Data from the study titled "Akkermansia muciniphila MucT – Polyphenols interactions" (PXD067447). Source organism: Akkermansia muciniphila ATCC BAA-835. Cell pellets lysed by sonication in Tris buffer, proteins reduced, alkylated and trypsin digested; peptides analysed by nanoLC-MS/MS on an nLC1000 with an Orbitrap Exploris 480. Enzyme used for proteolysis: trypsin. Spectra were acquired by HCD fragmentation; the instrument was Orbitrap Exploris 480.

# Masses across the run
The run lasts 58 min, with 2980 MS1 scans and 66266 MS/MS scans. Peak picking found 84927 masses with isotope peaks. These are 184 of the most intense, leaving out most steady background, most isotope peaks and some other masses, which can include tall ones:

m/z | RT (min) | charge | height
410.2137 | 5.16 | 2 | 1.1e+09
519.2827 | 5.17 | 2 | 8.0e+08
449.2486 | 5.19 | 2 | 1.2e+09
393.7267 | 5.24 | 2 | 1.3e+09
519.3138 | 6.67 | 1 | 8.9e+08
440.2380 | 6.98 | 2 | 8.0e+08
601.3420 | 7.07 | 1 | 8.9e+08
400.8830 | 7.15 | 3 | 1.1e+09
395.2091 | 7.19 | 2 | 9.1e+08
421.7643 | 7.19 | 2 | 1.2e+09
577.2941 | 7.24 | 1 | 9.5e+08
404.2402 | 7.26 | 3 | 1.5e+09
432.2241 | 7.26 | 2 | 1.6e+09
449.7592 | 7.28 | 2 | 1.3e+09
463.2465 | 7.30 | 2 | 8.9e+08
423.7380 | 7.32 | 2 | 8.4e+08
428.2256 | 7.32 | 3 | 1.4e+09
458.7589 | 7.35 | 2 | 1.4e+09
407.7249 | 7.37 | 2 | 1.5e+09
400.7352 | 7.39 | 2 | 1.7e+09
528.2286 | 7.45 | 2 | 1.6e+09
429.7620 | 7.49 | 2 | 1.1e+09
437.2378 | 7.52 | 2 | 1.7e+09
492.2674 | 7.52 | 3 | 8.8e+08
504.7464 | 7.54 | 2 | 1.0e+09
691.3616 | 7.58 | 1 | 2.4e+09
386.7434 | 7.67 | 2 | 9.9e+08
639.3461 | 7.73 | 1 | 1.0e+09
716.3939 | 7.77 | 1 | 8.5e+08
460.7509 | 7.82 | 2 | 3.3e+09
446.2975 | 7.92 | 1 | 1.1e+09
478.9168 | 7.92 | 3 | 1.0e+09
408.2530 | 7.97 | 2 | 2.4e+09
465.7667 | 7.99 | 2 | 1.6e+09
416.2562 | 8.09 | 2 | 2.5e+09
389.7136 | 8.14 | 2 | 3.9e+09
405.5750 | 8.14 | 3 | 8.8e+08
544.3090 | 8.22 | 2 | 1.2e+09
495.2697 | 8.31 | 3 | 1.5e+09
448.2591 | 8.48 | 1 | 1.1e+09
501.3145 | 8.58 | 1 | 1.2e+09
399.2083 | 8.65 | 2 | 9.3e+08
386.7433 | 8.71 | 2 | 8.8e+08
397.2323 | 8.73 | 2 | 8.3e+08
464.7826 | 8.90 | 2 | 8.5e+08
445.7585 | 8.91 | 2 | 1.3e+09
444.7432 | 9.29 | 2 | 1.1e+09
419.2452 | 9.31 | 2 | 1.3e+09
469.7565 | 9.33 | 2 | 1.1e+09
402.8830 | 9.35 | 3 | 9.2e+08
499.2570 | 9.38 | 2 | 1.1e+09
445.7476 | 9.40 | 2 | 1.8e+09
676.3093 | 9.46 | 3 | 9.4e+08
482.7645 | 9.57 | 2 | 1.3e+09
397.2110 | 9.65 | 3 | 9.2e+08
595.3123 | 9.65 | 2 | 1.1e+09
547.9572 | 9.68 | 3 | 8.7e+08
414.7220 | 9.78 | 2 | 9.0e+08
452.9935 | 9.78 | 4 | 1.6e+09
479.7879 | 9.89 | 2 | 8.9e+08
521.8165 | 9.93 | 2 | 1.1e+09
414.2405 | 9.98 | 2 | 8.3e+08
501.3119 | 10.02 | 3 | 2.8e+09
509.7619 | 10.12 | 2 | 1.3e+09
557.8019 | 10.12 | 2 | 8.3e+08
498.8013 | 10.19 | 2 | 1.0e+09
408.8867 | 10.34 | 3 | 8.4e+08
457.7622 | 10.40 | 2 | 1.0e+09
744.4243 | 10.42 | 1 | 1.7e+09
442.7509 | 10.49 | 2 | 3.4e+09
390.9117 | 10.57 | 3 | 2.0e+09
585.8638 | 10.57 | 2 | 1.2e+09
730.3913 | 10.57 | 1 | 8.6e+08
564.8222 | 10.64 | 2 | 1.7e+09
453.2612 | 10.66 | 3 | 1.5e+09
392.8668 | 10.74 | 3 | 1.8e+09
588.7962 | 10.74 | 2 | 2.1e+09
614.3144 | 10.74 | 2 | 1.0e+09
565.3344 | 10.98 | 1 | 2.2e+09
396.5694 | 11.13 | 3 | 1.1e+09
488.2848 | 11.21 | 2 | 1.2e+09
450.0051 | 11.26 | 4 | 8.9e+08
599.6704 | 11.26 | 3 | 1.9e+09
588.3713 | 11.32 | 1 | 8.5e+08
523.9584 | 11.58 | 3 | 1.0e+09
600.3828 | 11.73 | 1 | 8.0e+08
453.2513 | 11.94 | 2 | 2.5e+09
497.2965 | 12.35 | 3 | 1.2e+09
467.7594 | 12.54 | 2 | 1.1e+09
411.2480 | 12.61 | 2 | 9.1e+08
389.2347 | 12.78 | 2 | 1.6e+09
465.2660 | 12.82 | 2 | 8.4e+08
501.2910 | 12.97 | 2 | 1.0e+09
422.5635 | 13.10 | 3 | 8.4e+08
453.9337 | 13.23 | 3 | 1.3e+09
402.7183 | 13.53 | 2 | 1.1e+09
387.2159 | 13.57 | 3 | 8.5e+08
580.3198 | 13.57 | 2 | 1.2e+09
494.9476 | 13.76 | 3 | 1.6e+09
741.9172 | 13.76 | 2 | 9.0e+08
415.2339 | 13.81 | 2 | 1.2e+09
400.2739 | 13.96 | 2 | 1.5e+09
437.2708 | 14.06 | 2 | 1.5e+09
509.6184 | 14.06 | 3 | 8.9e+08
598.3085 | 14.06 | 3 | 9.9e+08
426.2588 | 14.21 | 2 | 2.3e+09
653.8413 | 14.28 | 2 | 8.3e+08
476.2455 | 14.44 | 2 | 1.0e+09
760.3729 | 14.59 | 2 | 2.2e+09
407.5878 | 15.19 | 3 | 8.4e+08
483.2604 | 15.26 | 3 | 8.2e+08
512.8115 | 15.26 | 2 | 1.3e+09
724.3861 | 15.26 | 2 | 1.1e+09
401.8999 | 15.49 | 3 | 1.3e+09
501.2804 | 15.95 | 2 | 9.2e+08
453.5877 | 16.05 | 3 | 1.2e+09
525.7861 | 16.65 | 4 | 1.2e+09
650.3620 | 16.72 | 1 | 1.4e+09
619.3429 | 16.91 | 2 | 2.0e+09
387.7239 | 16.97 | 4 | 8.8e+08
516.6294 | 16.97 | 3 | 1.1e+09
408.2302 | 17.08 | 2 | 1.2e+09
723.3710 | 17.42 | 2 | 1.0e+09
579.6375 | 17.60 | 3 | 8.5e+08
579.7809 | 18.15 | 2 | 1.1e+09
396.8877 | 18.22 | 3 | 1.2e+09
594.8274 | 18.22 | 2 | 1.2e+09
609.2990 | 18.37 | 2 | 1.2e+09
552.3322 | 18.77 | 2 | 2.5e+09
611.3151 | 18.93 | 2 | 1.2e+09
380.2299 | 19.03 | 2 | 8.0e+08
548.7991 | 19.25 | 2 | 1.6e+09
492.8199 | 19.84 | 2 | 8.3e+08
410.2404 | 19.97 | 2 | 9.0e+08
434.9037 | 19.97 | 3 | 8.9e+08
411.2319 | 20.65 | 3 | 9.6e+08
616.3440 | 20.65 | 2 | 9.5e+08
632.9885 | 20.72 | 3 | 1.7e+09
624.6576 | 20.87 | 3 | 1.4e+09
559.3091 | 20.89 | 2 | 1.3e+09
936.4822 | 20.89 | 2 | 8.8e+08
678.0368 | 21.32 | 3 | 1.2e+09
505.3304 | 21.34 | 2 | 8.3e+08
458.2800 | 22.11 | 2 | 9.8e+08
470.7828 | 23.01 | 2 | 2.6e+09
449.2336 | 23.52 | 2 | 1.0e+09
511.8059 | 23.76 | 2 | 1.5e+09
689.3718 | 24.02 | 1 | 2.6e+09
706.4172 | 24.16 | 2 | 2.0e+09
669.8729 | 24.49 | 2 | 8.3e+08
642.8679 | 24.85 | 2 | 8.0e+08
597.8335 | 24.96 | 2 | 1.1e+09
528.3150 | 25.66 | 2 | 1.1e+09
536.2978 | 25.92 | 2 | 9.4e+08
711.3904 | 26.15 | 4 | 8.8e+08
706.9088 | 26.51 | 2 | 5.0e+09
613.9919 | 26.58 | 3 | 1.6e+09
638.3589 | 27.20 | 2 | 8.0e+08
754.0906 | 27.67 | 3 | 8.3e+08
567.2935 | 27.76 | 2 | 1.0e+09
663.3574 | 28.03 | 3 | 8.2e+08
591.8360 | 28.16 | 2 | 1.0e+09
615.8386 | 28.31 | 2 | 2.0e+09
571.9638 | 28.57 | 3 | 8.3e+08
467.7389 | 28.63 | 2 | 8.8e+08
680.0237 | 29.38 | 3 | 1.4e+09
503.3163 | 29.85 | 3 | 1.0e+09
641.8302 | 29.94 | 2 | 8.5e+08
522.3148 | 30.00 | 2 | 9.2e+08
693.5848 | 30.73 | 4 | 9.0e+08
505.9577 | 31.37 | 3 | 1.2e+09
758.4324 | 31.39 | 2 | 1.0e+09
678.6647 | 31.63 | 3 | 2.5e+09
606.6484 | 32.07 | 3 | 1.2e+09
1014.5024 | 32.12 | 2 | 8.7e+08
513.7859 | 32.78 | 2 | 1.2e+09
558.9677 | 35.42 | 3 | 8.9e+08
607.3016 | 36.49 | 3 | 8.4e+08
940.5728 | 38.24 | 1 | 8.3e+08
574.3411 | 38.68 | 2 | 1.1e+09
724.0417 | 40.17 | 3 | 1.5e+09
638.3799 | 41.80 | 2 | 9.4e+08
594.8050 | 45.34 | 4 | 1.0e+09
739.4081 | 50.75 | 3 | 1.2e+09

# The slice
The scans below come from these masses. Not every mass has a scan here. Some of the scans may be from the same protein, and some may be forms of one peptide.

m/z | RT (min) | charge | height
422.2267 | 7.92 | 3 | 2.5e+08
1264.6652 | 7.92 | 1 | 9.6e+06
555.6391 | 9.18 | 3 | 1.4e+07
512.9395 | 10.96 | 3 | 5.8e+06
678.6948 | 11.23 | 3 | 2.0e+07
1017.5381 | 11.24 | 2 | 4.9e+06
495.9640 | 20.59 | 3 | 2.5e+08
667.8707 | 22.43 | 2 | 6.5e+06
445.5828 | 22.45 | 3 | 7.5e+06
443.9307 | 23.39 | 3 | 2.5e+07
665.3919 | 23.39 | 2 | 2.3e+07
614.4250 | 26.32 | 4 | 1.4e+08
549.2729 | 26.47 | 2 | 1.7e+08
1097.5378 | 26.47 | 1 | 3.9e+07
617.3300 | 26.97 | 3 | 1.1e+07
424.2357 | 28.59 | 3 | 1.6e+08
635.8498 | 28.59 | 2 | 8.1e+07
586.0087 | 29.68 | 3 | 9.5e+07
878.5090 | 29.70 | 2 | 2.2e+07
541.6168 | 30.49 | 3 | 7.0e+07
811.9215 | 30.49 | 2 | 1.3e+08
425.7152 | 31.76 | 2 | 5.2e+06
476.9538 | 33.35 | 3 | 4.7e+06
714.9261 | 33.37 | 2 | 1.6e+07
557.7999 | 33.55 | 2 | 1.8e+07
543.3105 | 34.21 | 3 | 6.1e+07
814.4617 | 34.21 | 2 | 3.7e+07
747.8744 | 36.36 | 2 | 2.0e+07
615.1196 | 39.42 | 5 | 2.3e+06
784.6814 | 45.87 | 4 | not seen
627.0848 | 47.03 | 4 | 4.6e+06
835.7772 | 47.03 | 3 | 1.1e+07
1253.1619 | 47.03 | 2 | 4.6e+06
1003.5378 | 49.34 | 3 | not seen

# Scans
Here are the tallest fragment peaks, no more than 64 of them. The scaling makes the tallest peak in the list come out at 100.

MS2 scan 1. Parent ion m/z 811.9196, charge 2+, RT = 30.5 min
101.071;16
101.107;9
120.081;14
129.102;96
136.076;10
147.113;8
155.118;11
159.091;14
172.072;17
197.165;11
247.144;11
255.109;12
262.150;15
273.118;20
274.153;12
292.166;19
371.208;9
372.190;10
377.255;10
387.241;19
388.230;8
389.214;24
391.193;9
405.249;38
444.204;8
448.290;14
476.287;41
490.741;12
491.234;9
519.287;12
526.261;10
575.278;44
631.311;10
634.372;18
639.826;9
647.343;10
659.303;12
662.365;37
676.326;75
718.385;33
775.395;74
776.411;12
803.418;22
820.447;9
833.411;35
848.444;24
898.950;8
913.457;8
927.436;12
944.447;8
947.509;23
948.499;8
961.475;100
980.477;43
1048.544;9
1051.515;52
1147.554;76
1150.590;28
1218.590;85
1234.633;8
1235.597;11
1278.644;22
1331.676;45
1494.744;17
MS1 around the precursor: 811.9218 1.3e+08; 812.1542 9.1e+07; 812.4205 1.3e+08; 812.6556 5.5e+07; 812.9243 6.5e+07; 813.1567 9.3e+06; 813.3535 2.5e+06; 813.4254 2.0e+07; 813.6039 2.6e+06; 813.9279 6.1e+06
Possible sequences:
1) KYIAWWVTGENQK (0.99)
Peak identities: 147.11: y1, 389.21: y3, 575.28: y5, 676.33: y6, 775.40: y7, 961.48: y8, 1147.55: y9, 1218.59: y10, 1331.68: y11, 1494.74: y12, 292.17: b2, 405.25: b3, 476.29: b4, 662.37: b5, 848.44: b6, 947.51: b7, 1234.63: b10, 129.10: y1-H2O, 372.19: y3-NH3, 659.30: y6-NH3, 944.45: y8-NH3, 274.15: b2-H2O, 387.24: b3-H2O, 101.11: a1, 377.26: a3, 448.29: a4, 634.37: a5, 820.45: a6, 371.21: internal IAW, 444.20: internal AWW, 101.07: Q immonium, 136.08: Y immonium, 159.09: W immonium
Apparently also in the isolation window: GNTFAQIKTEDKDGYNAIQVAFDAQKESR/4 at m/z 811.90, with 172.07: b2, 262.15: y2, 273.12: b3, 391.19: y3, 519.29: y4, 647.34: y5, 718.39: y6, 833.41: y7, 980.48: y8, 1051.52: y9, 1150.59: y10, 1278.64: y11

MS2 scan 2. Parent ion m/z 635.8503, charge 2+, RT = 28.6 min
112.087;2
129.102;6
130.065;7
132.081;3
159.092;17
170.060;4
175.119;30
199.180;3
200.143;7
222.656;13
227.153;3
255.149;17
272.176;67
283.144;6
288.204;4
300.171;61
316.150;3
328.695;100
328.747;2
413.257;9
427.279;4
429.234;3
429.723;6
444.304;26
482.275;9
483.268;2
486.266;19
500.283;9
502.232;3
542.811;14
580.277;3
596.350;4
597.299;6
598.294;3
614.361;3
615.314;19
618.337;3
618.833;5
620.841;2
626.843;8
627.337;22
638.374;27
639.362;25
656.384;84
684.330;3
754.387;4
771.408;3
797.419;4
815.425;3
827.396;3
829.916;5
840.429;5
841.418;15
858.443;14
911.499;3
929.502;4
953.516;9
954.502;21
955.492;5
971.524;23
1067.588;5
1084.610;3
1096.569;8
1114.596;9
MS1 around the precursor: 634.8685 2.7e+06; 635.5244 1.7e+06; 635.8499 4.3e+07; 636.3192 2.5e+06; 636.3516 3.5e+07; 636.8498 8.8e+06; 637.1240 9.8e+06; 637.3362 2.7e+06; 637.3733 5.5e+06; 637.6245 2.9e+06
Possible sequences:
1) WLISDPDLRR (0.99)
Peak identities: 175.12: y1, 444.30: y3, 656.38: y5, 328.70: y5++, 771.41: y6, 858.44: y7, 429.72: y7++, 971.52: y8, 486.27: y8++, 1084.61: y9, 542.81: y9++, 300.17: b2, 413.26: b3, 500.28: b4, 615.31: b5, 827.40: b7, 1096.57: b9, 427.28: y3-NH3, 638.37: y5-H2O, 639.36: y5-NH3, 754.39: y6-NH3, 840.43: y7-H2O, 841.42: y7-NH3, 953.52: y8-H2O, 954.50: y8-NH3, 1067.59: y9-NH3, 482.28: b4-H2O, 597.30: b5-H2O, 272.18: a2, 626.84: precursor-H2O++, 627.34: precursor-NH3++, 316.15: internal ISD, 429.23: internal LISD, 112.09: R-NH3 immonium, 159.09: W immonium

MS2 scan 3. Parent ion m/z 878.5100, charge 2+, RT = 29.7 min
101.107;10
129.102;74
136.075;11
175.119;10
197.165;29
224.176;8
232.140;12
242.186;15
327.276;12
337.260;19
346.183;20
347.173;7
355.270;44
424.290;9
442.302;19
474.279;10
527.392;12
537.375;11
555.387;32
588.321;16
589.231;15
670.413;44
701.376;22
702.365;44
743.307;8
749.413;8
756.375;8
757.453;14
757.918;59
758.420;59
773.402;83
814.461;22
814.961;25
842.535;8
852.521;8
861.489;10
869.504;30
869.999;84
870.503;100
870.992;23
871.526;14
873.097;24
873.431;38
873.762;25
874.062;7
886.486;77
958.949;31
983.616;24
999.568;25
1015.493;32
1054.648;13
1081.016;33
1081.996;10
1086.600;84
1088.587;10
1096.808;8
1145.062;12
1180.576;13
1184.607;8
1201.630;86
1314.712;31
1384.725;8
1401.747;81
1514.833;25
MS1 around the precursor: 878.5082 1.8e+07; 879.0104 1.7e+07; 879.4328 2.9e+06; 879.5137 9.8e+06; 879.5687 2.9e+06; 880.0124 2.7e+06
Possible sequences:
1) KLISLDSLLANNKNGR (0.99)
Peak identities: 175.12: y1, 232.14: y2, 346.18: y3, 474.28: y4, 588.32: y5, 702.37: y6, 773.40: y7, 886.49: y8, 999.57: y9, 1086.60: y10, 1201.63: y11, 1314.71: y12, 1401.75: y13, 701.38: y13++, 1514.83: y14, 757.92: y14++, 814.46: y15++, 242.19: b2, 355.27: b3, 442.30: b4, 555.39: b5, 670.41: b6, 757.45: b7, 983.62: b9, 1054.65: b10, 756.38: y7-NH3, 1184.61: y11-NH3, 1384.73: y13-NH3, 224.18: b2-H2O, 337.26: b3-H2O, 424.29: b4-H2O, 537.38: b5-H2O, 852.52: b8-H2O, 101.11: a1, 327.28: a3, 527.39: a5, 869.50: precursor-H2O++, 870.00: precursor-NH3++, 758.42: y14++ isotope, 814.96: y15++ isotope, 870.50: precursor-NH3++ isotope

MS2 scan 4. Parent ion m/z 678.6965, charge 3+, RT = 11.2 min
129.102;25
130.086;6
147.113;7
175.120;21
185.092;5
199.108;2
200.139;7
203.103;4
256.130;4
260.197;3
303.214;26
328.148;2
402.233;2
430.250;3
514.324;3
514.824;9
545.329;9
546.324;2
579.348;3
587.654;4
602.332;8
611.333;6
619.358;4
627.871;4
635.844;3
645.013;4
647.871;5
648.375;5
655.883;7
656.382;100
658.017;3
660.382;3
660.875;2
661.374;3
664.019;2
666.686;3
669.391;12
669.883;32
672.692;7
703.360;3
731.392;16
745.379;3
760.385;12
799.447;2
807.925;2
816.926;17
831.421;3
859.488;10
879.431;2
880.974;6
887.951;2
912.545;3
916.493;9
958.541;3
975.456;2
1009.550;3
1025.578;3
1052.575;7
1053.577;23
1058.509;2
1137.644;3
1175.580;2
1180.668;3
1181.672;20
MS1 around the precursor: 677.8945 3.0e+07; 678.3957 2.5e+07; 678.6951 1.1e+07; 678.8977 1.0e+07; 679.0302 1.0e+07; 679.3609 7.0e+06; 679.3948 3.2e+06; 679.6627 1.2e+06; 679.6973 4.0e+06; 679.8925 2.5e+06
Possible sequences:
1) TTAKLNSDGSTVKGEPSTLK (0.99)
Peak identities: 147.11: y1, 260.20: y2, 545.33: y5, 731.39: y7, 859.49: y8, 430.25: y8++, 602.33: y12++, 703.36: y14++, 760.39: y15++, 816.93: y16++, 880.97: y17++, 587.65: y17+++, 916.49: y18++, 611.33: y18+++, 645.01: y19+++, 203.10: b2, 402.23: b4, 831.42: b8, 1175.58: b12, 745.38: b15++, 887.95: b18++, 129.10: y1-H2O, 130.09: y1-NH3, 807.93: y16-H2O++, 185.09: b2-H2O, 256.13: b3-H2O, 1058.51: b11-H2O, 879.43: b18-NH3++, 672.69: precursor-H2O+++

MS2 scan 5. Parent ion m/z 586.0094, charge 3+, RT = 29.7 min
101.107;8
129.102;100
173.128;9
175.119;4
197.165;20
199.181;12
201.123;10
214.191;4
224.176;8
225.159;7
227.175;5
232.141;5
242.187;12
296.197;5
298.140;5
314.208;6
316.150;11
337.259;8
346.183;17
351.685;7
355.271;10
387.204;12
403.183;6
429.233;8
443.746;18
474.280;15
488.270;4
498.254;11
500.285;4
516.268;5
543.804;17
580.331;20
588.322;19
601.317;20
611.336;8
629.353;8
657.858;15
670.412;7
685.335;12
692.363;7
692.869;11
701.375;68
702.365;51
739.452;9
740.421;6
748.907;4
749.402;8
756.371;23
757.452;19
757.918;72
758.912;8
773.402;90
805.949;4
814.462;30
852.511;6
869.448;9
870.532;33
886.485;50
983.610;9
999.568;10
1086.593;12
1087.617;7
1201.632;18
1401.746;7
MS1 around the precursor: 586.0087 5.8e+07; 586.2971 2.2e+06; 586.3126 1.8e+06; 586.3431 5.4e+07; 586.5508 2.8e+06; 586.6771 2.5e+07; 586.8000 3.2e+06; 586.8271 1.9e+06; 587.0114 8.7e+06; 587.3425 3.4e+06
The same neutral mass as scan 3, in a different charge state and at about the same time. Shared peaks include scan 3's y8, y9, y10, y11, y13, y13++, y14++ and y15++.
Possible sequences:
1) KLISLDSLLANNKNGR (0.99)
Peak identities: 175.12: y1, 232.14: y2, 346.18: y3, 474.28: y4, 588.32: y5, 702.37: y6, 351.69: y6++, 773.40: y7, 387.20: y7++, 886.49: y8, 443.75: y8++, 999.57: y9, 500.29: y9++, 1086.59: y10, 543.80: y10++, 1201.63: y11, 601.32: y11++, 657.86: y12++, 1401.75: y13, 701.38: y13++, 757.92: y14++, 814.46: y15++, 242.19: b2, 355.27: b3, 670.41: b6, 757.45: b7, 870.53: b8, 983.61: b9, 685.34: y6-NH3, 756.37: y7-NH3, 869.45: y8-NH3, 692.36: y13-H2O++, 692.87: y13-NH3++, 748.91: y14-H2O++, 749.40: y14-NH3++, 805.95: y15-NH3++, 224.18: b2-H2O, 225.16: b2-NH3, 337.26: b3-H2O, 740.42: b7-NH3, 852.51: b8-H2O, 101.11: a1, 214.19: a2, 580.33: precursor-NH3+++, 173.13: internal IS-CO, 199.18: internal LI-CO, 201.12: internal IS, 227.18: internal LI, 296.20: internal LIS-H2O, 298.14: internal SLD-H2O, 314.21: internal LIS, 316.15: internal SLD, 403.18: internal SLDS, 429.23: internal ISLD

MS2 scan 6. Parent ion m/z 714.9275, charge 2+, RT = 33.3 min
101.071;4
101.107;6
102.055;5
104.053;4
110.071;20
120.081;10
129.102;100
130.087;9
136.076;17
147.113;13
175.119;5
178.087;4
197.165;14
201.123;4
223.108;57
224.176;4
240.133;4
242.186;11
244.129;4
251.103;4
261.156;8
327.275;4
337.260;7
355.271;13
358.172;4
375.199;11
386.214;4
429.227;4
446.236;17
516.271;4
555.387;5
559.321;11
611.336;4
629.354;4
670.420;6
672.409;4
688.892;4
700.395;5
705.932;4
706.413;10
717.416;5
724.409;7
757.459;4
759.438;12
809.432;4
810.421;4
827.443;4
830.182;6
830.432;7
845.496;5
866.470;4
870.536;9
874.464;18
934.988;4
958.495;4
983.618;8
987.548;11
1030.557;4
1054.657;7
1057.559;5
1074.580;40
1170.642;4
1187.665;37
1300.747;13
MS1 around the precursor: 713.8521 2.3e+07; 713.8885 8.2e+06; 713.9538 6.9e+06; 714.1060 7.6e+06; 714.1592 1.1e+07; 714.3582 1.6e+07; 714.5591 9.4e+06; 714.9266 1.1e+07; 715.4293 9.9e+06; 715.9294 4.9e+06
Compared with scan 3, this peptide measures about 327.16 Da lighter. The peaks in common include scan 3's b2, b3, b5, b6, b9 and b10. Moved by the same mass: scan 3's y4 to 147.11 (y1 here), y5 to 261.16 (y2 here), y6 to 375.20 (y3 here), y7 to 446.24 (y4 here), y8 to 559.32 (y5 here).
Possible sequences:
1) KLISLDSLLANNK (0.99)
Peak identities: 147.11: y1, 261.16: y2, 375.20: y3, 446.24: y4, 559.32: y5, 672.41: y6, 759.44: y7, 874.46: y8, 987.55: y9, 1074.58: y10, 1187.67: y11, 1300.75: y12, 242.19: b2, 355.27: b3, 555.39: b5, 670.42: b6, 870.54: b8, 983.62: b9, 1054.66: b10, 129.10: y1-H2O, 130.09: y1-NH3, 244.13: y2-NH3, 358.17: y3-NH3, 429.23: y8-NH3++, 1057.56: y10-NH3, 1170.64: y11-NH3, 224.18: b2-H2O, 337.26: b3-H2O, 101.11: a1, 327.28: a3, 706.41: precursor-NH3++, 201.12: internal IS

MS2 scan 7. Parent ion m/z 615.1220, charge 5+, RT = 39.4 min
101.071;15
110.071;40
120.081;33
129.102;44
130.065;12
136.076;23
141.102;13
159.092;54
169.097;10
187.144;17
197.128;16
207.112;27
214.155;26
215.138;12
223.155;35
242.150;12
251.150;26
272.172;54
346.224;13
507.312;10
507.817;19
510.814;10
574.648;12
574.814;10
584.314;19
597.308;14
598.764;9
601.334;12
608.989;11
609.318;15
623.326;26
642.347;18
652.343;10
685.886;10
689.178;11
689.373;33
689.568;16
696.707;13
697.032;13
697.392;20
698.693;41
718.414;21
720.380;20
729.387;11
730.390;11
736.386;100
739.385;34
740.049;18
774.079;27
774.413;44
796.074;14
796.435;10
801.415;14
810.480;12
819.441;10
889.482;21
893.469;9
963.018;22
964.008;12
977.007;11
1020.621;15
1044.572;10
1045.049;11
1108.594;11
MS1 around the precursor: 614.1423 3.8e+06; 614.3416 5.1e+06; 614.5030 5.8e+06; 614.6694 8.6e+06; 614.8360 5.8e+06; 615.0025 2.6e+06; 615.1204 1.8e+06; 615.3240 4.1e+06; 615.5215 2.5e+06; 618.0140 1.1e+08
Possible sequences:
1) LTGANGGVWGAYFGEHRFMPLLLSHNVK (0.90)
Peak identities: 584.31: y5, 697.39: y6, 810.48: y7, 1020.62: y9, 510.81: y9++, 796.44: y13++, 889.48: y15++, 963.02: y16++, 642.35: y16+++, 696.71: y17+++, 720.38: y18+++, 1108.59: y19++, 739.39: y19+++, 801.42: y20+++, 215.14: b2, 129.10: y1-H2O, 197.13: b2-H2O, 652.34: b8-H2O, 187.14: a2, 110.07: H immonium, 120.08: F immonium, 136.08: Y immonium, 159.09: W immonium

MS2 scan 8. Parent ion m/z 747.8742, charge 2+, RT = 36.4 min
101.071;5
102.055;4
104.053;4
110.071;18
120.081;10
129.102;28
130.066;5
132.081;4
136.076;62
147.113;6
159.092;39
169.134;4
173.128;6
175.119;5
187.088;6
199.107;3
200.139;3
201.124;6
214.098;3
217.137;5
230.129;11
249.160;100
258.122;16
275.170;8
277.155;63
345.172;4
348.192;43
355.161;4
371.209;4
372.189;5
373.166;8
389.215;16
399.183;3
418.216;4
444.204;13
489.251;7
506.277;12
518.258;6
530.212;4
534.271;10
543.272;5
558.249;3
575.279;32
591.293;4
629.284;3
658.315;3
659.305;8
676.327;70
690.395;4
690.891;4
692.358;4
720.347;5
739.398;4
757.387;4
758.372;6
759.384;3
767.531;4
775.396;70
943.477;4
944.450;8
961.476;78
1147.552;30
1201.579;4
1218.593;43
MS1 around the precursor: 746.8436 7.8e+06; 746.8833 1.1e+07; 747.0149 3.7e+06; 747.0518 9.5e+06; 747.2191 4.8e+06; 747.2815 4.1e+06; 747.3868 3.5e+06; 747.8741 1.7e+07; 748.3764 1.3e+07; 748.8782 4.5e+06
Against scan 1, the neutral mass is about 128.09 Da lighter. The peaks in common include scan 1's y1, y3, y5, y6, y7, y8, y9 and y10. Shifted by that mass: scan 1's b3 to 277.16 (b2 here), b4 to 348.19 (b3 here), b5 to 534.27 (b4 here), b6 to 720.35 (b5 here).
Possible sequences:
1) YIAWWVTGENQK (0.99)
Peak identities: 147.11: y1, 275.17: y2, 389.22: y3, 518.26: y4, 575.28: y5, 676.33: y6, 775.40: y7, 961.48: y8, 1147.55: y9, 1218.59: y10, 277.16: b2, 348.19: b3, 534.27: b4, 720.35: b5, 129.10: y1-H2O, 372.19: y3-NH3, 558.25: y5-NH3, 658.32: y6-H2O, 659.31: y6-NH3, 757.39: y7-H2O, 758.37: y7-NH3, 944.45: y8-NH3, 249.16: a2, 506.28: a4, 692.36: a5, 173.13: internal VT-CO, 201.12: internal VT, 230.13: internal AW-CO, 258.12: internal AW, 345.17: internal WW-CO, 371.21: internal IAW, 373.17: internal WW, 444.20: internal AWW, 543.27: internal AWWV, 101.07: Q immonium, 102.06: E immonium, 136.08: Y immonium, 159.09: W immonium

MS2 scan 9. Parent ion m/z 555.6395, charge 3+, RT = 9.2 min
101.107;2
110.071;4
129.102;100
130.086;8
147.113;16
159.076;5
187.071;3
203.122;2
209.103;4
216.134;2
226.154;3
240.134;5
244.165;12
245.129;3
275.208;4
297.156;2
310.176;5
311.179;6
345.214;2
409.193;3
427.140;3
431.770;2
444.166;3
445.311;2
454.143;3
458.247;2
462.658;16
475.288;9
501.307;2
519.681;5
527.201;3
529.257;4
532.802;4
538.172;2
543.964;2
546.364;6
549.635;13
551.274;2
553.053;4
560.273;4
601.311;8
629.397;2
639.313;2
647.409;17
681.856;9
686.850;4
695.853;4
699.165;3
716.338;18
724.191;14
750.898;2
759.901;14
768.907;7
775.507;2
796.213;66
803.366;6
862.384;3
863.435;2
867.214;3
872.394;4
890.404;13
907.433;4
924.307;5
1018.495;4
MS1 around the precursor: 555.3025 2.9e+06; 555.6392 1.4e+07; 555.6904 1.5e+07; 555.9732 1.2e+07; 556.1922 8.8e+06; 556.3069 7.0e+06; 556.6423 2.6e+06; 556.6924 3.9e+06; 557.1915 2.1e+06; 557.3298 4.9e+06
Possible sequences:
1) MVRVDDSSKTTGLKK (0.99)
Peak identities: 147.11: y1, 275.21: y2, 445.31: y4, 546.36: y5, 647.41: y6, 775.51: y7, 431.77: y8++, 475.29: y9++, 532.80: y10++, 601.31: b5, 716.34: b6, 803.37: b7, 890.40: b8, 1018.50: b9, 560.27: b10++, 639.31: b12++, 695.85: b13++, 759.90: b14++, 129.10: y1-H2O, 130.09: y1-NH3, 629.40: y6-H2O, 872.39: b8-H2O, 551.27: b10-H2O++, 686.85: b13-H2O++, 750.90: b14-H2O++, 203.12: a2, 549.64: precursor-H2O+++, 101.11: K immonium

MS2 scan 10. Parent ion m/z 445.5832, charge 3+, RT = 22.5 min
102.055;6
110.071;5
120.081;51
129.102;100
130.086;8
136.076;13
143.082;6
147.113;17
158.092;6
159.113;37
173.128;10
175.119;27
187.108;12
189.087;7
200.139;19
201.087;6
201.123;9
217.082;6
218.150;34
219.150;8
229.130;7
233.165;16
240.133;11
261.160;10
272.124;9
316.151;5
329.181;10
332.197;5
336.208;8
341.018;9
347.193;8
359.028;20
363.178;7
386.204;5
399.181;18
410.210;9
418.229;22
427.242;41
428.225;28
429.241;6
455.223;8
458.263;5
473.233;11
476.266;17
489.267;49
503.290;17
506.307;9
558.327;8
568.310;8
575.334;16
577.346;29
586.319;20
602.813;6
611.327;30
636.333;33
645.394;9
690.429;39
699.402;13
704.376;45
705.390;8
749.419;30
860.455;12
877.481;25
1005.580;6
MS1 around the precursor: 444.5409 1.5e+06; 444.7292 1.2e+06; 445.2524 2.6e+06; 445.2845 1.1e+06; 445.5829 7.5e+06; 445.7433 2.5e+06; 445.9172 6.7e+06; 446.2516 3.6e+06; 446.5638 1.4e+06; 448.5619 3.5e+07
Possible sequences:
1) ISEKQLFAAEAK (0.99)
Peak identities: 147.11: y1, 218.15: y2, 347.19: y3, 418.23: y4, 489.27: y5, 636.33: y6, 749.42: y7, 877.48: y8, 1005.58: y9, 503.29: y9++, 611.33: y11++, 201.12: b2, 458.26: b4, 586.32: b5, 699.40: b6, 129.10: y1-H2O, 130.09: y1-NH3, 200.14: y2-H2O, 329.18: y3-H2O, 860.46: y8-NH3, 602.81: y11-NH3++, 568.31: b5-H2O, 173.13: a2, 558.33: a5, 272.12: internal AAE, 332.20: internal LFA, 386.20: internal EKQ, 473.23: internal SEKQ, 102.06: E immonium, 120.08: F immonium
Apparently also in the isolation window: SVEVLMGR/2 at m/z 445.74, with 175.12: y1, 187.11: b2, 316.15: b3, 363.18: y3, 476.27: y4, 575.33: y5, 704.38: y6

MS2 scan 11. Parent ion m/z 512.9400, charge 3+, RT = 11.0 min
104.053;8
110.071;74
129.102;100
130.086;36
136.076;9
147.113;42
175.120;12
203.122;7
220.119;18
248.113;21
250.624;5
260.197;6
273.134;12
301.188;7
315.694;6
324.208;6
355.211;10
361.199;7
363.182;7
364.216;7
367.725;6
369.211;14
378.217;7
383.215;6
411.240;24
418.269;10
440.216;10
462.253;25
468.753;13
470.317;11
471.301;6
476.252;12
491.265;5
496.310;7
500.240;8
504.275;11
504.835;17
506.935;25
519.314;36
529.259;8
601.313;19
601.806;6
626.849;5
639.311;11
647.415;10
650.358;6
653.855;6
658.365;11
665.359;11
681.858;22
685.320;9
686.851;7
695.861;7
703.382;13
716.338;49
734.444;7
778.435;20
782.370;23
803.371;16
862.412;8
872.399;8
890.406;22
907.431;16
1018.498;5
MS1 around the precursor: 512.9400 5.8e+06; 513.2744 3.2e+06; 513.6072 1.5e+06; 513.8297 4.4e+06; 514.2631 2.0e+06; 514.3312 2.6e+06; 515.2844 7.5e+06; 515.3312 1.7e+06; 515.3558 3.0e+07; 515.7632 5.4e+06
Relative to scan 9, the neutral mass is about 128.10 Da lighter. Recurring here: scan 9's b5, b6, b7, b8, b9, b12++, b13++ and y1. Shifted by that mass, divided by the ion's charge: that scan's y5 to 418.27 (y4 here), y6 to 519.31 (y5 here), y7 to 647.42 (y6 here), y8++ to 367.73 (y7++ here), y9++ to 411.24 (y8++ here).
Possible sequences:
1) MVRVDDSSKTTGLK (0.99)
Peak identities: 147.11: y1, 260.20: y2, 418.27: y4, 519.31: y5, 647.42: y6, 324.21: y6++, 734.44: y7, 367.73: y7++, 411.24: y8++, 468.75: y9++, 653.86: y12++, 703.38: y13++, 601.31: b5, 716.34: b6, 803.37: b7, 890.41: b8, 1018.50: b9, 639.31: b12++, 695.86: b13++, 129.10: y1-H2O, 130.09: y1-NH3, 315.69: y6-NH3++, 369.21: b3-H2O, 872.40: b8-H2O, 686.85: b13-H2O++, 203.12: a2, 862.41: a8, 506.94: precursor-H2O+++, 104.05: M immonium

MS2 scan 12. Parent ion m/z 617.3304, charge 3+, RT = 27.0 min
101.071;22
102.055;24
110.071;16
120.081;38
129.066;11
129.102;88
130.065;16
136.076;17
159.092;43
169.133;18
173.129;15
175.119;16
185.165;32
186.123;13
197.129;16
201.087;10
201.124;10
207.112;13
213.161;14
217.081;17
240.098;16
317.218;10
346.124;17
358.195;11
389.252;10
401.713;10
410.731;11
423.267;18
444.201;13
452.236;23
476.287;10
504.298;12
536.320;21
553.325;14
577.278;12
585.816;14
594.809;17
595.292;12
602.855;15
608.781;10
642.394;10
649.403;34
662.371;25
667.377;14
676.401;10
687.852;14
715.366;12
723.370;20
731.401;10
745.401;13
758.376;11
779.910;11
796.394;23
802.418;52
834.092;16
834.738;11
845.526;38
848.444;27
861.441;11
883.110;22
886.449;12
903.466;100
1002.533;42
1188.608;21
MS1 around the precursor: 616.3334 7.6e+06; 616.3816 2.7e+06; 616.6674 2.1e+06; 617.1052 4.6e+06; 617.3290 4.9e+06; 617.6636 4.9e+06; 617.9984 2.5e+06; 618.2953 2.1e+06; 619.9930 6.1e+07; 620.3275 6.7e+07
Compared with scan 1, the neutral mass is about 227.14 Da heavier. Shared peaks include scan 1's b4, b5 and b6. Moved by the same mass: that scan's y5 to 802.42 (y7 here), y6 to 903.47 (y8 here), y7 to 1002.53 (y9 here), y8 to 1188.61 (y10 here).
Possible sequences:
1) KYIAWWVTGENQKAR (0.99)
Peak identities: 175.12: y1, 745.40: y6, 802.42: y7, 401.71: y7++, 903.47: y8, 452.24: y8++, 1002.53: y9, 1188.61: y10, 594.81: y10++, 687.85: y11++, 723.37: y12++, 779.91: y13++, 861.44: y14++, 476.29: b4, 662.37: b5, 848.44: b6, 444.20: internal AWW, 101.07: Q immonium, 102.06: E immonium, 136.08: Y immonium, 159.09: W immonium

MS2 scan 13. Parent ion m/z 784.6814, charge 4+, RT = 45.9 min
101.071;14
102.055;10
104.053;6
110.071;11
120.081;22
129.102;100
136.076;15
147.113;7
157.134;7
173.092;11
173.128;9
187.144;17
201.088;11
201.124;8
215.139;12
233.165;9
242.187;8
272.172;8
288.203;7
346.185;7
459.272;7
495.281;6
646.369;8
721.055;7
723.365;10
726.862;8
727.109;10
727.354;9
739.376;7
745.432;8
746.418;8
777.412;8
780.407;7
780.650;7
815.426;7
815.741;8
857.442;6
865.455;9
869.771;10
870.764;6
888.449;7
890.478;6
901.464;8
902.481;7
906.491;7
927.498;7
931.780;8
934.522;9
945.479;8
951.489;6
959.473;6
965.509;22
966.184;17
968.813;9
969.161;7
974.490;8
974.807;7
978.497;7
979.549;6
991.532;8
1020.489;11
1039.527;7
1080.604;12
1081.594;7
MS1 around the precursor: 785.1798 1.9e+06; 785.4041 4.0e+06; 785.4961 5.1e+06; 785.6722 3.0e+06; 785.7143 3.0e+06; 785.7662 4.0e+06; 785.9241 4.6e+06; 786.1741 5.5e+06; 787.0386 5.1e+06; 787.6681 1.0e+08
Possible sequences:
1) LKDLGDVYHDISLVSSSLLTDSKFGGLKK (0.60)
2) something else (0.40)
Peak identities: 147.11: y1, 979.55: y9, 1080.60: y10, 965.51: y27+++, 242.19: b2, 129.10: y1-H2O, 110.07: H immonium, 120.08: F immonium, 136.08: Y immonium

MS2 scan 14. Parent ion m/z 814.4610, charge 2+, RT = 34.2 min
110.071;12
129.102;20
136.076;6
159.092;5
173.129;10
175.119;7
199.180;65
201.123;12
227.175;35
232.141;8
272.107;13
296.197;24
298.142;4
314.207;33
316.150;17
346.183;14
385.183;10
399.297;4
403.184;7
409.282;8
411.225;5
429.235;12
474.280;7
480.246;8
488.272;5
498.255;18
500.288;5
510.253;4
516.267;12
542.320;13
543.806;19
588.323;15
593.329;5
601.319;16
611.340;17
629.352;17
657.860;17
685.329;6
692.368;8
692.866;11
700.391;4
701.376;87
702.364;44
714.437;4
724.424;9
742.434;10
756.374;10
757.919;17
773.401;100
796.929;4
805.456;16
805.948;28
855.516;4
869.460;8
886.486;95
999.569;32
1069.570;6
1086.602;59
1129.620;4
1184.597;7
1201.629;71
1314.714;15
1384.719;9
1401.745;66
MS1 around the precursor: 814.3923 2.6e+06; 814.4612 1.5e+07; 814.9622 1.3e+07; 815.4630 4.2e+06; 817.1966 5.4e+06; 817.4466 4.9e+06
Compared with scan 3, this peptide measures about 128.10 Da lighter. The peaks in common include scan 3's y8, y9, y10, y11, y12, y13, y13++ and y14++. Moved by the same mass: scan 3's b3 to 227.18 (b2 here), b4 to 314.21 (b3 here), b6 to 542.32 (b5 here), b7 to 629.35 (b6 here), b9 to 855.52 (b8 here).
Possible sequences:
1) LISLDSLLANNKNGR (0.99)
Peak identities: 175.12: y1, 232.14: y2, 346.18: y3, 474.28: y4, 588.32: y5, 702.36: y6, 773.40: y7, 886.49: y8, 999.57: y9, 500.29: y9++, 1086.60: y10, 543.81: y10++, 1201.63: y11, 601.32: y11++, 1314.71: y12, 657.86: y12++, 1401.75: y13, 701.38: y13++, 757.92: y14++, 227.18: b2, 314.21: b3, 542.32: b5, 629.35: b6, 742.43: b7, 855.52: b8, 756.37: y7-NH3, 869.46: y8-NH3, 1069.57: y10-NH3, 1184.60: y11-NH3, 1384.72: y13-NH3, 692.37: y13-H2O++, 692.87: y13-NH3++, 296.20: b3-H2O, 409.28: b4-H2O, 611.34: b6-H2O, 724.42: b7-H2O, 199.18: a2, 714.44: a7, 805.46: precursor-H2O++, 805.95: precursor-NH3++, 173.13: internal IS-CO, 201.12: internal IS, 298.14: internal SLD-H2O, 316.15: internal SLD, 403.18: internal SLDS, 429.24: internal ISLD

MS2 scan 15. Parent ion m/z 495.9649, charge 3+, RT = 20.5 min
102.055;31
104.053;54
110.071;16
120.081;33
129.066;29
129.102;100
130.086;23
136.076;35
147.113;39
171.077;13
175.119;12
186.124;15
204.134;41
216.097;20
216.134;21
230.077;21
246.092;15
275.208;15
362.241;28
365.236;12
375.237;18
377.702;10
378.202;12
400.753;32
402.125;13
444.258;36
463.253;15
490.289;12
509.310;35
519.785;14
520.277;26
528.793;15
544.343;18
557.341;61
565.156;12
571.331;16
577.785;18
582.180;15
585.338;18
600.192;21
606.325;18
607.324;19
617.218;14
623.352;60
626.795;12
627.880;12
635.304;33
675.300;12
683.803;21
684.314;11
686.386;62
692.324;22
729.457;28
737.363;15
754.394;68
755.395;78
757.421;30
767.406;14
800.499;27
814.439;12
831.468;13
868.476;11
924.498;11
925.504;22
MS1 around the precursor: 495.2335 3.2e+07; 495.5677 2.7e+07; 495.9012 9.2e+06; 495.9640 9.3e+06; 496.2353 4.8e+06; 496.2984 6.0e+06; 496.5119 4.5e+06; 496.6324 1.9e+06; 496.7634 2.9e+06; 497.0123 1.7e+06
Possible sequences:
1) RLSSLEAGKNLLGK (0.99)
Peak identities: 147.11: y1, 204.13: y2, 544.34: y5, 729.46: y7, 365.24: y7++, 800.50: y8, 400.75: y8++, 444.26: b4, 557.34: b5, 686.39: b6, 757.42: b7, 814.44: b8, 528.79: b10++, 585.34: b11++, 129.10: y1-H2O, 130.09: y1-NH3, 186.12: y2-H2O, 925.50: b9-NH3, 463.25: b9-NH3++, 519.79: b10-H2O++, 520.28: b10-NH3++, 490.29: precursor-NH3+++, 102.06: E immonium
Apparently also in the isolation window: TNDDNGLMNFSKK/3 at m/z 495.23, with 216.10: b2, 275.21: y2, 362.24: y3, 509.31: y4, 617.22: b6, 623.35: y5, 754.39: y6, 924.50: y8

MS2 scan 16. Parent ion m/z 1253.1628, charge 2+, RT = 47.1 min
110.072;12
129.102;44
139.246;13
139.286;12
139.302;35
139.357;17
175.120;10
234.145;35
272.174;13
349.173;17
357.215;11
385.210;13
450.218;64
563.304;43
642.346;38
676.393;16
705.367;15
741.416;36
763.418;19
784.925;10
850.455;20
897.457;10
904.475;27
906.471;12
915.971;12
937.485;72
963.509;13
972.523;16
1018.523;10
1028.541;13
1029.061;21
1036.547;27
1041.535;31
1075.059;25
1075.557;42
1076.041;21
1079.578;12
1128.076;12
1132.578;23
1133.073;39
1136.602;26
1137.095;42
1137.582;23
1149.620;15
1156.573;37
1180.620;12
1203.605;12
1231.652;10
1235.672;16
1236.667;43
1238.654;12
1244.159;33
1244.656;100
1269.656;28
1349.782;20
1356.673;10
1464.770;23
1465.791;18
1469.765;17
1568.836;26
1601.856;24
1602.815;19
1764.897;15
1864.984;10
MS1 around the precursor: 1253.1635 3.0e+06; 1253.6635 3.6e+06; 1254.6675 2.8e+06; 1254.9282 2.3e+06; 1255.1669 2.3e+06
Possible sequences:
1) LKDLGDVYHDISLVSSSLLTDSK (0.99)
Peak identities: 234.15: y2, 349.17: y3, 450.22: y4, 563.30: y5, 676.39: y6, 763.42: y7, 850.46: y8, 937.49: y9, 1036.55: y10, 1149.62: y11, 1236.67: y12, 1464.77: y14, 1601.86: y15, 1764.90: y16, 1018.52: y19++, 1075.06: y20++, 1132.58: y21++, 357.22: b3, 642.35: b6, 741.42: b7, 904.48: b8, 1041.54: b9, 1156.57: b10, 1269.66: b11, 1356.67: b12, 1469.77: b13, 1568.84: b14, 784.93: b14++, 1028.54: b19++, 1136.60: b21++, 129.10: y1-H2O, 906.47: b17-H2O++, 963.51: b18-NH3++, 1128.08: b21-NH3++, 1244.16: precursor-H2O++, 1244.66: precursor-NH3++, 385.21: internal LGDV, 110.07: H immonium, 1075.56: y20++ isotope, 1133.07: y21++ isotope, 1137.10: b21++ isotope

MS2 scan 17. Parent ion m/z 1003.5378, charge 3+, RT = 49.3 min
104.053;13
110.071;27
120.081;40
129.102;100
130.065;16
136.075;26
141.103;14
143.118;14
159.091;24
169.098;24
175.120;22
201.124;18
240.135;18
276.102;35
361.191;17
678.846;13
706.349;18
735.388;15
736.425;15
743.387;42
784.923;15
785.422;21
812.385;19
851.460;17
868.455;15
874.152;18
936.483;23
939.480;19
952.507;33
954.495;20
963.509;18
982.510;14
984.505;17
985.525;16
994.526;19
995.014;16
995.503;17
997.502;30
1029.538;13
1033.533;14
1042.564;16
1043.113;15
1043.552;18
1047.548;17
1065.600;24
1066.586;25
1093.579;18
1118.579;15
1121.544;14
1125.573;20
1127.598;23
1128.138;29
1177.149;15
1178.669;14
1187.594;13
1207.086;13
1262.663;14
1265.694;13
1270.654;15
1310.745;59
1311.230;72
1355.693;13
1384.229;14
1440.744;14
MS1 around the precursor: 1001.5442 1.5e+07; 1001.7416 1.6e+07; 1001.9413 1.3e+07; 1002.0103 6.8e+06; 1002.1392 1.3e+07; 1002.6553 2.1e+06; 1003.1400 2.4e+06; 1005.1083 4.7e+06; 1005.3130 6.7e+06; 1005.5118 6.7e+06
Possible sequences:
1) LKDLGDVYHDISLVSSSLLTDSKFGGLK as its M+1 isotope (0.90)
Peak identities: 736.43: y7, 851.46: y8, 952.51: y9, 1065.60: y10, 1178.67: y11, 1265.69: y12, 678.85: b12++, 735.39: b13++, 784.92: b14++, 129.10: y1-H2O, 1043.55: y20-H2O++, 1125.57: y21-NH3++, 963.51: b18-NH3++, 1127.60: b21-H2O++, 110.07: H immonium, 120.08: F immonium, 136.08: Y immonium, 785.42: b14++ isotope

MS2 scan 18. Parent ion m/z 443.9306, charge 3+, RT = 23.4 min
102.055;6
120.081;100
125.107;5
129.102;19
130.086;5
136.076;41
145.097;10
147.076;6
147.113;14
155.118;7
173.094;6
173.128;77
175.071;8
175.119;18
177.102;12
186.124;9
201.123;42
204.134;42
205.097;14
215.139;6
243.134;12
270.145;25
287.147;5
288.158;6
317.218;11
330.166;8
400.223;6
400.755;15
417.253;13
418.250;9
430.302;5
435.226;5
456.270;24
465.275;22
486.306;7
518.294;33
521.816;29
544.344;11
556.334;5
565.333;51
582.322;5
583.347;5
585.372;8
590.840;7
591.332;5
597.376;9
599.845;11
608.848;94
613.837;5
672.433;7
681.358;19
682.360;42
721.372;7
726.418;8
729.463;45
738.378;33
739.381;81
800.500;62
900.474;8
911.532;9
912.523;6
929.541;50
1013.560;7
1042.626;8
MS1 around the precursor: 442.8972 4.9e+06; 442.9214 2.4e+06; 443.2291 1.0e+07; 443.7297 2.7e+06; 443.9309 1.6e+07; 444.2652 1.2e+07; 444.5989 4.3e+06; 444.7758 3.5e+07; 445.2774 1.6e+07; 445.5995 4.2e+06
Against scan 15, the neutral mass is about 156.10 Da lighter. The peaks in common include that scan's y1, y2, y5, y7, y8 and y8++. Moved by the same mass: that scan's b4 to 288.16 (b3 here).
Possible sequences:
1) LSSLEAGKNLLGK (0.99)
Peak identities: 147.11: y1, 204.13: y2, 317.22: y3, 430.30: y4, 544.34: y5, 672.43: y6, 729.46: y7, 800.50: y8, 400.76: y8++, 929.54: y9, 465.28: y9++, 1042.63: y10, 521.82: y10++, 565.33: y11++, 608.85: y12++, 201.12: b2, 288.16: b3, 900.47: b9, 1013.56: b10, 129.10: y1-H2O, 130.09: y1-NH3, 186.12: y2-H2O, 911.53: y9-H2O, 912.52: y9-NH3, 456.27: y9-H2O++, 599.85: y12-H2O++, 270.15: b3-H2O, 173.13: a2, 147.08: internal SS-CO, 175.07: internal SS, 215.14: internal LE-CO, 243.13: internal LE, 330.17: internal SLE, 102.06: E immonium

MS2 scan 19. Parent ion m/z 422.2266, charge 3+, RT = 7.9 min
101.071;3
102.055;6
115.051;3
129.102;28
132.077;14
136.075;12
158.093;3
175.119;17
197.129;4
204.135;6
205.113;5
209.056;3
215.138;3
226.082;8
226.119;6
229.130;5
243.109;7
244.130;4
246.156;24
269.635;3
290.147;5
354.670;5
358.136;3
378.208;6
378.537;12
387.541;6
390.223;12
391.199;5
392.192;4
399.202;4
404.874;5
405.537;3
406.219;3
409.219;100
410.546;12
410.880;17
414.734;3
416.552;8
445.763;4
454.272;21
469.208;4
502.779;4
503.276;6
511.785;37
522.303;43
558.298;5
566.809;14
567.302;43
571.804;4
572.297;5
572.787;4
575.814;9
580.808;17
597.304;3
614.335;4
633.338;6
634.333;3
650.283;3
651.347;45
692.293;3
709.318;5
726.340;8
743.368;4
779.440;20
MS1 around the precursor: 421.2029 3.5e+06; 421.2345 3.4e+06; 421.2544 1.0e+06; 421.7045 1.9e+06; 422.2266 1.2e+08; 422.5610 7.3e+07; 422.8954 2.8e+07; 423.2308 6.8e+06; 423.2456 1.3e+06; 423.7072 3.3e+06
Possible sequences:
1) NQDKKEIYAR (0.99)
Peak identities: 175.12: y1, 246.16: y2, 409.22: y3, 205.11: y3++, 522.30: y4, 651.35: y5, 779.44: y6, 390.22: y6++, 454.27: y7++, 511.79: y8++, 575.81: y9++, 243.11: b2, 358.14: b3, 743.37: b6, 158.09: y1-NH3, 229.13: y2-NH3, 392.19: y3-NH3, 633.34: y5-H2O, 445.76: y7-NH3++, 502.78: y8-H2O++, 503.28: y8-NH3++, 566.81: y9-H2O++, 567.30: y9-NH3++, 226.08: b2-NH3, 469.21: b4-NH3, 597.30: b5-NH3, 726.34: b6-NH3, 416.55: precursor-NH3+++, 244.13: internal DK, 101.07: Q immonium, 102.06: E immonium, 136.08: Y immonium

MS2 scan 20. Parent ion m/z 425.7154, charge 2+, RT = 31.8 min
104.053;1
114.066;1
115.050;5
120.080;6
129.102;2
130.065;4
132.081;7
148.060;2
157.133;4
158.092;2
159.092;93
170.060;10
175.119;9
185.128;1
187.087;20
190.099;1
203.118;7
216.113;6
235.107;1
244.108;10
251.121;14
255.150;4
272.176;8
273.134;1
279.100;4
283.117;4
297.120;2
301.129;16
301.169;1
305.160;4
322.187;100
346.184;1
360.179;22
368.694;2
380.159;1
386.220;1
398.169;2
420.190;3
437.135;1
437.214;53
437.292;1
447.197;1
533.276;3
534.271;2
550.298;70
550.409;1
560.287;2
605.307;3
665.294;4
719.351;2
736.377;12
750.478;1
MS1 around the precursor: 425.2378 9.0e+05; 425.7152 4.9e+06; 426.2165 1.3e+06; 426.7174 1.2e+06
Possible sequences:
1) GGWIDFR (0.99)
Peak identities: 175.12: y1, 322.19: y2, 437.21: y3, 550.30: y4, 736.38: y5, 368.69: y5++, 115.05: b2, 301.13: b3, 158.09: y1-NH3, 305.16: y2-NH3, 420.19: y3-NH3, 533.28: y4-NH3, 719.35: y5-NH3, 360.18: y5-NH3++, 283.12: b3-H2O, 273.13: a3, 216.11: internal GW-CO, 244.11: internal GW, 120.08: F immonium, 159.09: W immonium

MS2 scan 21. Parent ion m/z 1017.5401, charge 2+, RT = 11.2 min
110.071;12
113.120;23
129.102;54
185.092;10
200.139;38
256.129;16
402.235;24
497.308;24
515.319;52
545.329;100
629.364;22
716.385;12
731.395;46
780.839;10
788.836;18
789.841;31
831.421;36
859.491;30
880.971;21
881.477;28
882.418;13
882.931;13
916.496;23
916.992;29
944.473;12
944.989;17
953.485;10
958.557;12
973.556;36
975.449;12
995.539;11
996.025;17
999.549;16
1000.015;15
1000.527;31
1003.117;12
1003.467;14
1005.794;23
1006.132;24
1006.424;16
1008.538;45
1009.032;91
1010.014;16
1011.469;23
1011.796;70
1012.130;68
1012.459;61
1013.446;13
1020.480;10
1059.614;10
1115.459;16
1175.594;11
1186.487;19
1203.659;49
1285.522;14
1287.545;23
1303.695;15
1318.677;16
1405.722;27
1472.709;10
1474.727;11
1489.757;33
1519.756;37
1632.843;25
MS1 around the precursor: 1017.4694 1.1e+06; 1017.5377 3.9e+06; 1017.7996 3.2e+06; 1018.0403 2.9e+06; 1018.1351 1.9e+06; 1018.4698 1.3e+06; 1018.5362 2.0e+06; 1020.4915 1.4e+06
The same neutral mass as scan 4, at another charge and at about the same time. The peaks in common include scan 4's b4, b8, b12, y5, y7, y8, y17++ and y18++.
Possible sequences:
1) TTAKLNSDGSTVKGEPSTLK (0.99)
Peak identities: 545.33: y5, 731.40: y7, 859.49: y8, 958.56: y9, 1059.61: y10, 1203.66: y12, 1318.68: y13, 1405.72: y14, 1519.76: y15, 1632.84: y16, 880.97: y17++, 916.50: y18++, 402.24: b4, 515.32: b5, 629.36: b6, 716.39: b7, 831.42: b8, 1175.59: b12, 1303.70: b13, 1489.76: b15, 944.47: b19++, 129.10: y1-H2O, 185.09: b2-H2O, 256.13: b3-H2O, 497.31: b5-H2O, 1472.71: b15-NH3, 1008.54: precursor-H2O++, 1009.03: precursor-NH3++, 200.14: internal AK, 881.48: y17++ isotope, 916.99: y18++ isotope
Apparently also in the isolation window: APKLRKCQNCGSSTPGHTACPNCGTYTTR/3 at m/z 1018.14, with 1012.46: y9, 1115.46: y10, 1287.55: y12, 1474.73: b14

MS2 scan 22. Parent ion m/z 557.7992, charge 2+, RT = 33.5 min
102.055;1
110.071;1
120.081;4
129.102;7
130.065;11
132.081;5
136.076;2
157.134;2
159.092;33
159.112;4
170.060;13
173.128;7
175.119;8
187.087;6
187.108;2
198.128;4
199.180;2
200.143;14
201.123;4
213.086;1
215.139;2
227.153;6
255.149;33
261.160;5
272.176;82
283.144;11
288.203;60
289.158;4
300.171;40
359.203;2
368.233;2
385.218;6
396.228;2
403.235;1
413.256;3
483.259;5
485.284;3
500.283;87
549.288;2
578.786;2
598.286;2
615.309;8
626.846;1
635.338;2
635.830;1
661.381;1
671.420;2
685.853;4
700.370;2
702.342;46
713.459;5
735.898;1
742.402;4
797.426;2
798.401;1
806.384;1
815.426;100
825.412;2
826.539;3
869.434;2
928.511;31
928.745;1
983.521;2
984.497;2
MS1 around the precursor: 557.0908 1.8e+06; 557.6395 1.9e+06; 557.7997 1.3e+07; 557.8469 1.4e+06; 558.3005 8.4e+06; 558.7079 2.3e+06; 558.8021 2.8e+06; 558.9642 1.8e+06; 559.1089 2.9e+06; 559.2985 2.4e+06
Against scan 2, this peptide measures about 156.10 Da lighter. Recurring here: scan 2's b2, b3, b4, b5 and y1. Moved by the same mass: that scan's y3 to 288.20 (y2 here), y7 to 702.34 (y6 here), y8 to 815.43 (y7 here), y9 to 928.51 (y8 here).
Possible sequences:
1) WLISDPDLR (0.99)
Peak identities: 175.12: y1, 288.20: y2, 403.24: y3, 702.34: y6, 815.43: y7, 928.51: y8, 300.17: b2, 413.26: b3, 500.28: b4, 615.31: b5, 385.22: y3-H2O, 483.26: y4-NH3, 598.29: y5-NH3, 798.40: y7-NH3, 272.18: a2, 549.29: precursor-NH3++, 173.13: internal IS-CO, 201.12: internal IS, 213.09: internal DP, 159.09: W immonium

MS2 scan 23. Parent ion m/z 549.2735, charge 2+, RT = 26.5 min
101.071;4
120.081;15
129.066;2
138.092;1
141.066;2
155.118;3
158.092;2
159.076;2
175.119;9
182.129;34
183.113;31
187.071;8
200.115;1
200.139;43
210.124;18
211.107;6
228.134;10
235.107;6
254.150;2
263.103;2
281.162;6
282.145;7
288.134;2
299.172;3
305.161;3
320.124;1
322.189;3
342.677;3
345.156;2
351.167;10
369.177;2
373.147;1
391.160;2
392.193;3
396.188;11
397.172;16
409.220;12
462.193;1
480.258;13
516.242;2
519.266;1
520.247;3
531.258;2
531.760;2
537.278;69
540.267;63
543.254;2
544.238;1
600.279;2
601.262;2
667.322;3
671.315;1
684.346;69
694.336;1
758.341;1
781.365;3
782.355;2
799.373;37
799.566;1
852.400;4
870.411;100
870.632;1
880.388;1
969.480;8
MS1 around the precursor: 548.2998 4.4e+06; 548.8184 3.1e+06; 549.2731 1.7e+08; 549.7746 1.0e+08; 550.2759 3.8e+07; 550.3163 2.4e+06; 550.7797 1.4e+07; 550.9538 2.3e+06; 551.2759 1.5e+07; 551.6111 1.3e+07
Possible sequences:
1) QVADFGASFR (0.99)
Peak identities: 175.12: y1, 322.19: y2, 409.22: y3, 480.26: y4, 537.28: y5, 684.35: y6, 342.68: y6++, 799.37: y7, 870.41: y8, 969.48: y9, 228.13: b2, 299.17: b3, 158.09: y1-NH3, 305.16: y2-NH3, 392.19: y3-NH3, 519.27: y5-H2O, 520.25: y5-NH3, 667.32: y6-NH3, 781.37: y7-H2O, 782.36: y7-NH3, 852.40: y8-H2O, 210.12: b2-H2O, 211.11: b2-NH3, 281.16: b3-H2O, 282.15: b3-NH3, 396.19: b4-H2O, 397.17: b4-NH3, 543.25: b5-H2O, 544.24: b5-NH3, 600.28: b6-H2O, 601.26: b6-NH3, 671.32: b7-H2O, 758.34: b8-H2O, 101.07: a1, 200.14: a2, 540.27: precursor-H2O++, 129.07: internal GA, 141.07: internal AS-H2O, 159.08: internal AS, 187.07: internal AD, 235.11: internal SF, 263.10: internal DF, 320.12: internal DFG, 391.16: internal ADFG, 120.08: F immonium

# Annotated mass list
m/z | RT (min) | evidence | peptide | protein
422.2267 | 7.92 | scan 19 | NQDKKEIYAR | Verru_Chthon cassette protein A (B2ULX2)
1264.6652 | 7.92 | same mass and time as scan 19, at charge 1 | NQDKKEIYAR | Verru_Chthon cassette protein A (B2ULX2)
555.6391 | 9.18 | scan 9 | MVRVDDSSKTTGLKK | Verru_Chthon cassette protein A (B2ULX2)
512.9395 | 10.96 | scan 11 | MVRVDDSSKTTGLK | Verru_Chthon cassette protein A (B2ULX2)
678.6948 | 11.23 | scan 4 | TTAKLNSDGSTVKGEPSTLK | Verru_Chthon cassette protein A (B2ULX2)
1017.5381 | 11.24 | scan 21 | TTAKLNSDGSTVKGEPSTLK | Verru_Chthon cassette protein A (B2ULX2)
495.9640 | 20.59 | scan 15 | RLSSLEAGKNLLGK | Verru_Chthon cassette protein A (B2ULX2)
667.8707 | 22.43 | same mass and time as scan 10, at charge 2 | ISEKQLFAAEAK | Verru_Chthon cassette protein A (B2ULX2)
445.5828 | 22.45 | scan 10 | ISEKQLFAAEAK | Verru_Chthon cassette protein A (B2ULX2)
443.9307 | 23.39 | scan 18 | LSSLEAGKNLLGK | Verru_Chthon cassette protein A (B2ULX2)
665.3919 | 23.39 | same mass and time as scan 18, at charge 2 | LSSLEAGKNLLGK | Verru_Chthon cassette protein A (B2ULX2)
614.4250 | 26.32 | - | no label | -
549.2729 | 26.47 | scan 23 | QVADFGASFR | Verru_Chthon cassette protein A (B2ULX2)
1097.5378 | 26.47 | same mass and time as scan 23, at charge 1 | QVADFGASFR | Verru_Chthon cassette protein A (B2ULX2)
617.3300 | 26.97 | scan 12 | KYIAWWVTGENQKAR | Verru_Chthon cassette protein A (B2ULX2)
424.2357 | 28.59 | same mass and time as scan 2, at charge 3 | WLISDPDLRR | Verru_Chthon cassette protein A (B2ULX2)
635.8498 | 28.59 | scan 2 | WLISDPDLRR | Verru_Chthon cassette protein A (B2ULX2)
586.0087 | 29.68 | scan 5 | KLISLDSLLANNKNGR | Verru_Chthon cassette protein A (B2ULX2)
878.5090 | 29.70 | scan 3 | KLISLDSLLANNKNGR | Verru_Chthon cassette protein A (B2ULX2)
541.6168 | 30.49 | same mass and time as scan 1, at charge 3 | KYIAWWVTGENQK | Verru_Chthon cassette protein A (B2ULX2)
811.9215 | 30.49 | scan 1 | KYIAWWVTGENQK | Verru_Chthon cassette protein A (B2ULX2)
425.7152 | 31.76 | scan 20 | GGWIDFR | Verru_Chthon cassette protein A (B2ULX2)
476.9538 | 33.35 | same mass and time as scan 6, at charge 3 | KLISLDSLLANNK | Verru_Chthon cassette protein A (B2ULX2)
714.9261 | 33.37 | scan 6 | KLISLDSLLANNK | Verru_Chthon cassette protein A (B2ULX2)
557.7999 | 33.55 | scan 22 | WLISDPDLR | Verru_Chthon cassette protein A (B2ULX2)
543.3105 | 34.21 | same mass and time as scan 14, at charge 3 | LISLDSLLANNKNGR | Verru_Chthon cassette protein A (B2ULX2)
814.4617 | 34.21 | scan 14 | LISLDSLLANNKNGR | Verru_Chthon cassette protein A (B2ULX2)
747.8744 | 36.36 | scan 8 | YIAWWVTGENQK | Verru_Chthon cassette protein A (B2ULX2)
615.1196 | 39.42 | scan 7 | LTGANGGVWGAYFGEHRFMPLLLSHNVK | Verru_Chthon cassette protein A (B2ULX2)
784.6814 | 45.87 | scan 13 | LKDLGDVYHDISLVSSSLLTDSKFGGLKK (uncertain) | Verru_Chthon cassette protein A (B2ULX2), if the peptide is right
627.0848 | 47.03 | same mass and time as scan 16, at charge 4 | LKDLGDVYHDISLVSSSLLTDSK | Verru_Chthon cassette protein A (B2ULX2)
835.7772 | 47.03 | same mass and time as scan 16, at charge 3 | LKDLGDVYHDISLVSSSLLTDSK | Verru_Chthon cassette protein A (B2ULX2)
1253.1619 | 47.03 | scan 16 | LKDLGDVYHDISLVSSSLLTDSK | Verru_Chthon cassette protein A (B2ULX2)
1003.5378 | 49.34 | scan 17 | LKDLGDVYHDISLVSSSLLTDSKFGGLK as its M+1 isotope | Verru_Chthon cassette protein A (B2ULX2)

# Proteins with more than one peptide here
- Scans 1, 2, 3, 4, 5, 6, 7, 8, 9, 10, 11, 12, 14, 15, 16, 17, 18, 19, 20, 21, 22 and 23: 20 peptides of Verru_Chthon cassette protein A (Amuc_0172, B2ULX2). These scans cover residues 47-58, 137-159, 186-210, 216-230, 281-324, 450-456, 475-502 and 533-562 of its 1299 residues. Scan 13 may belong here too.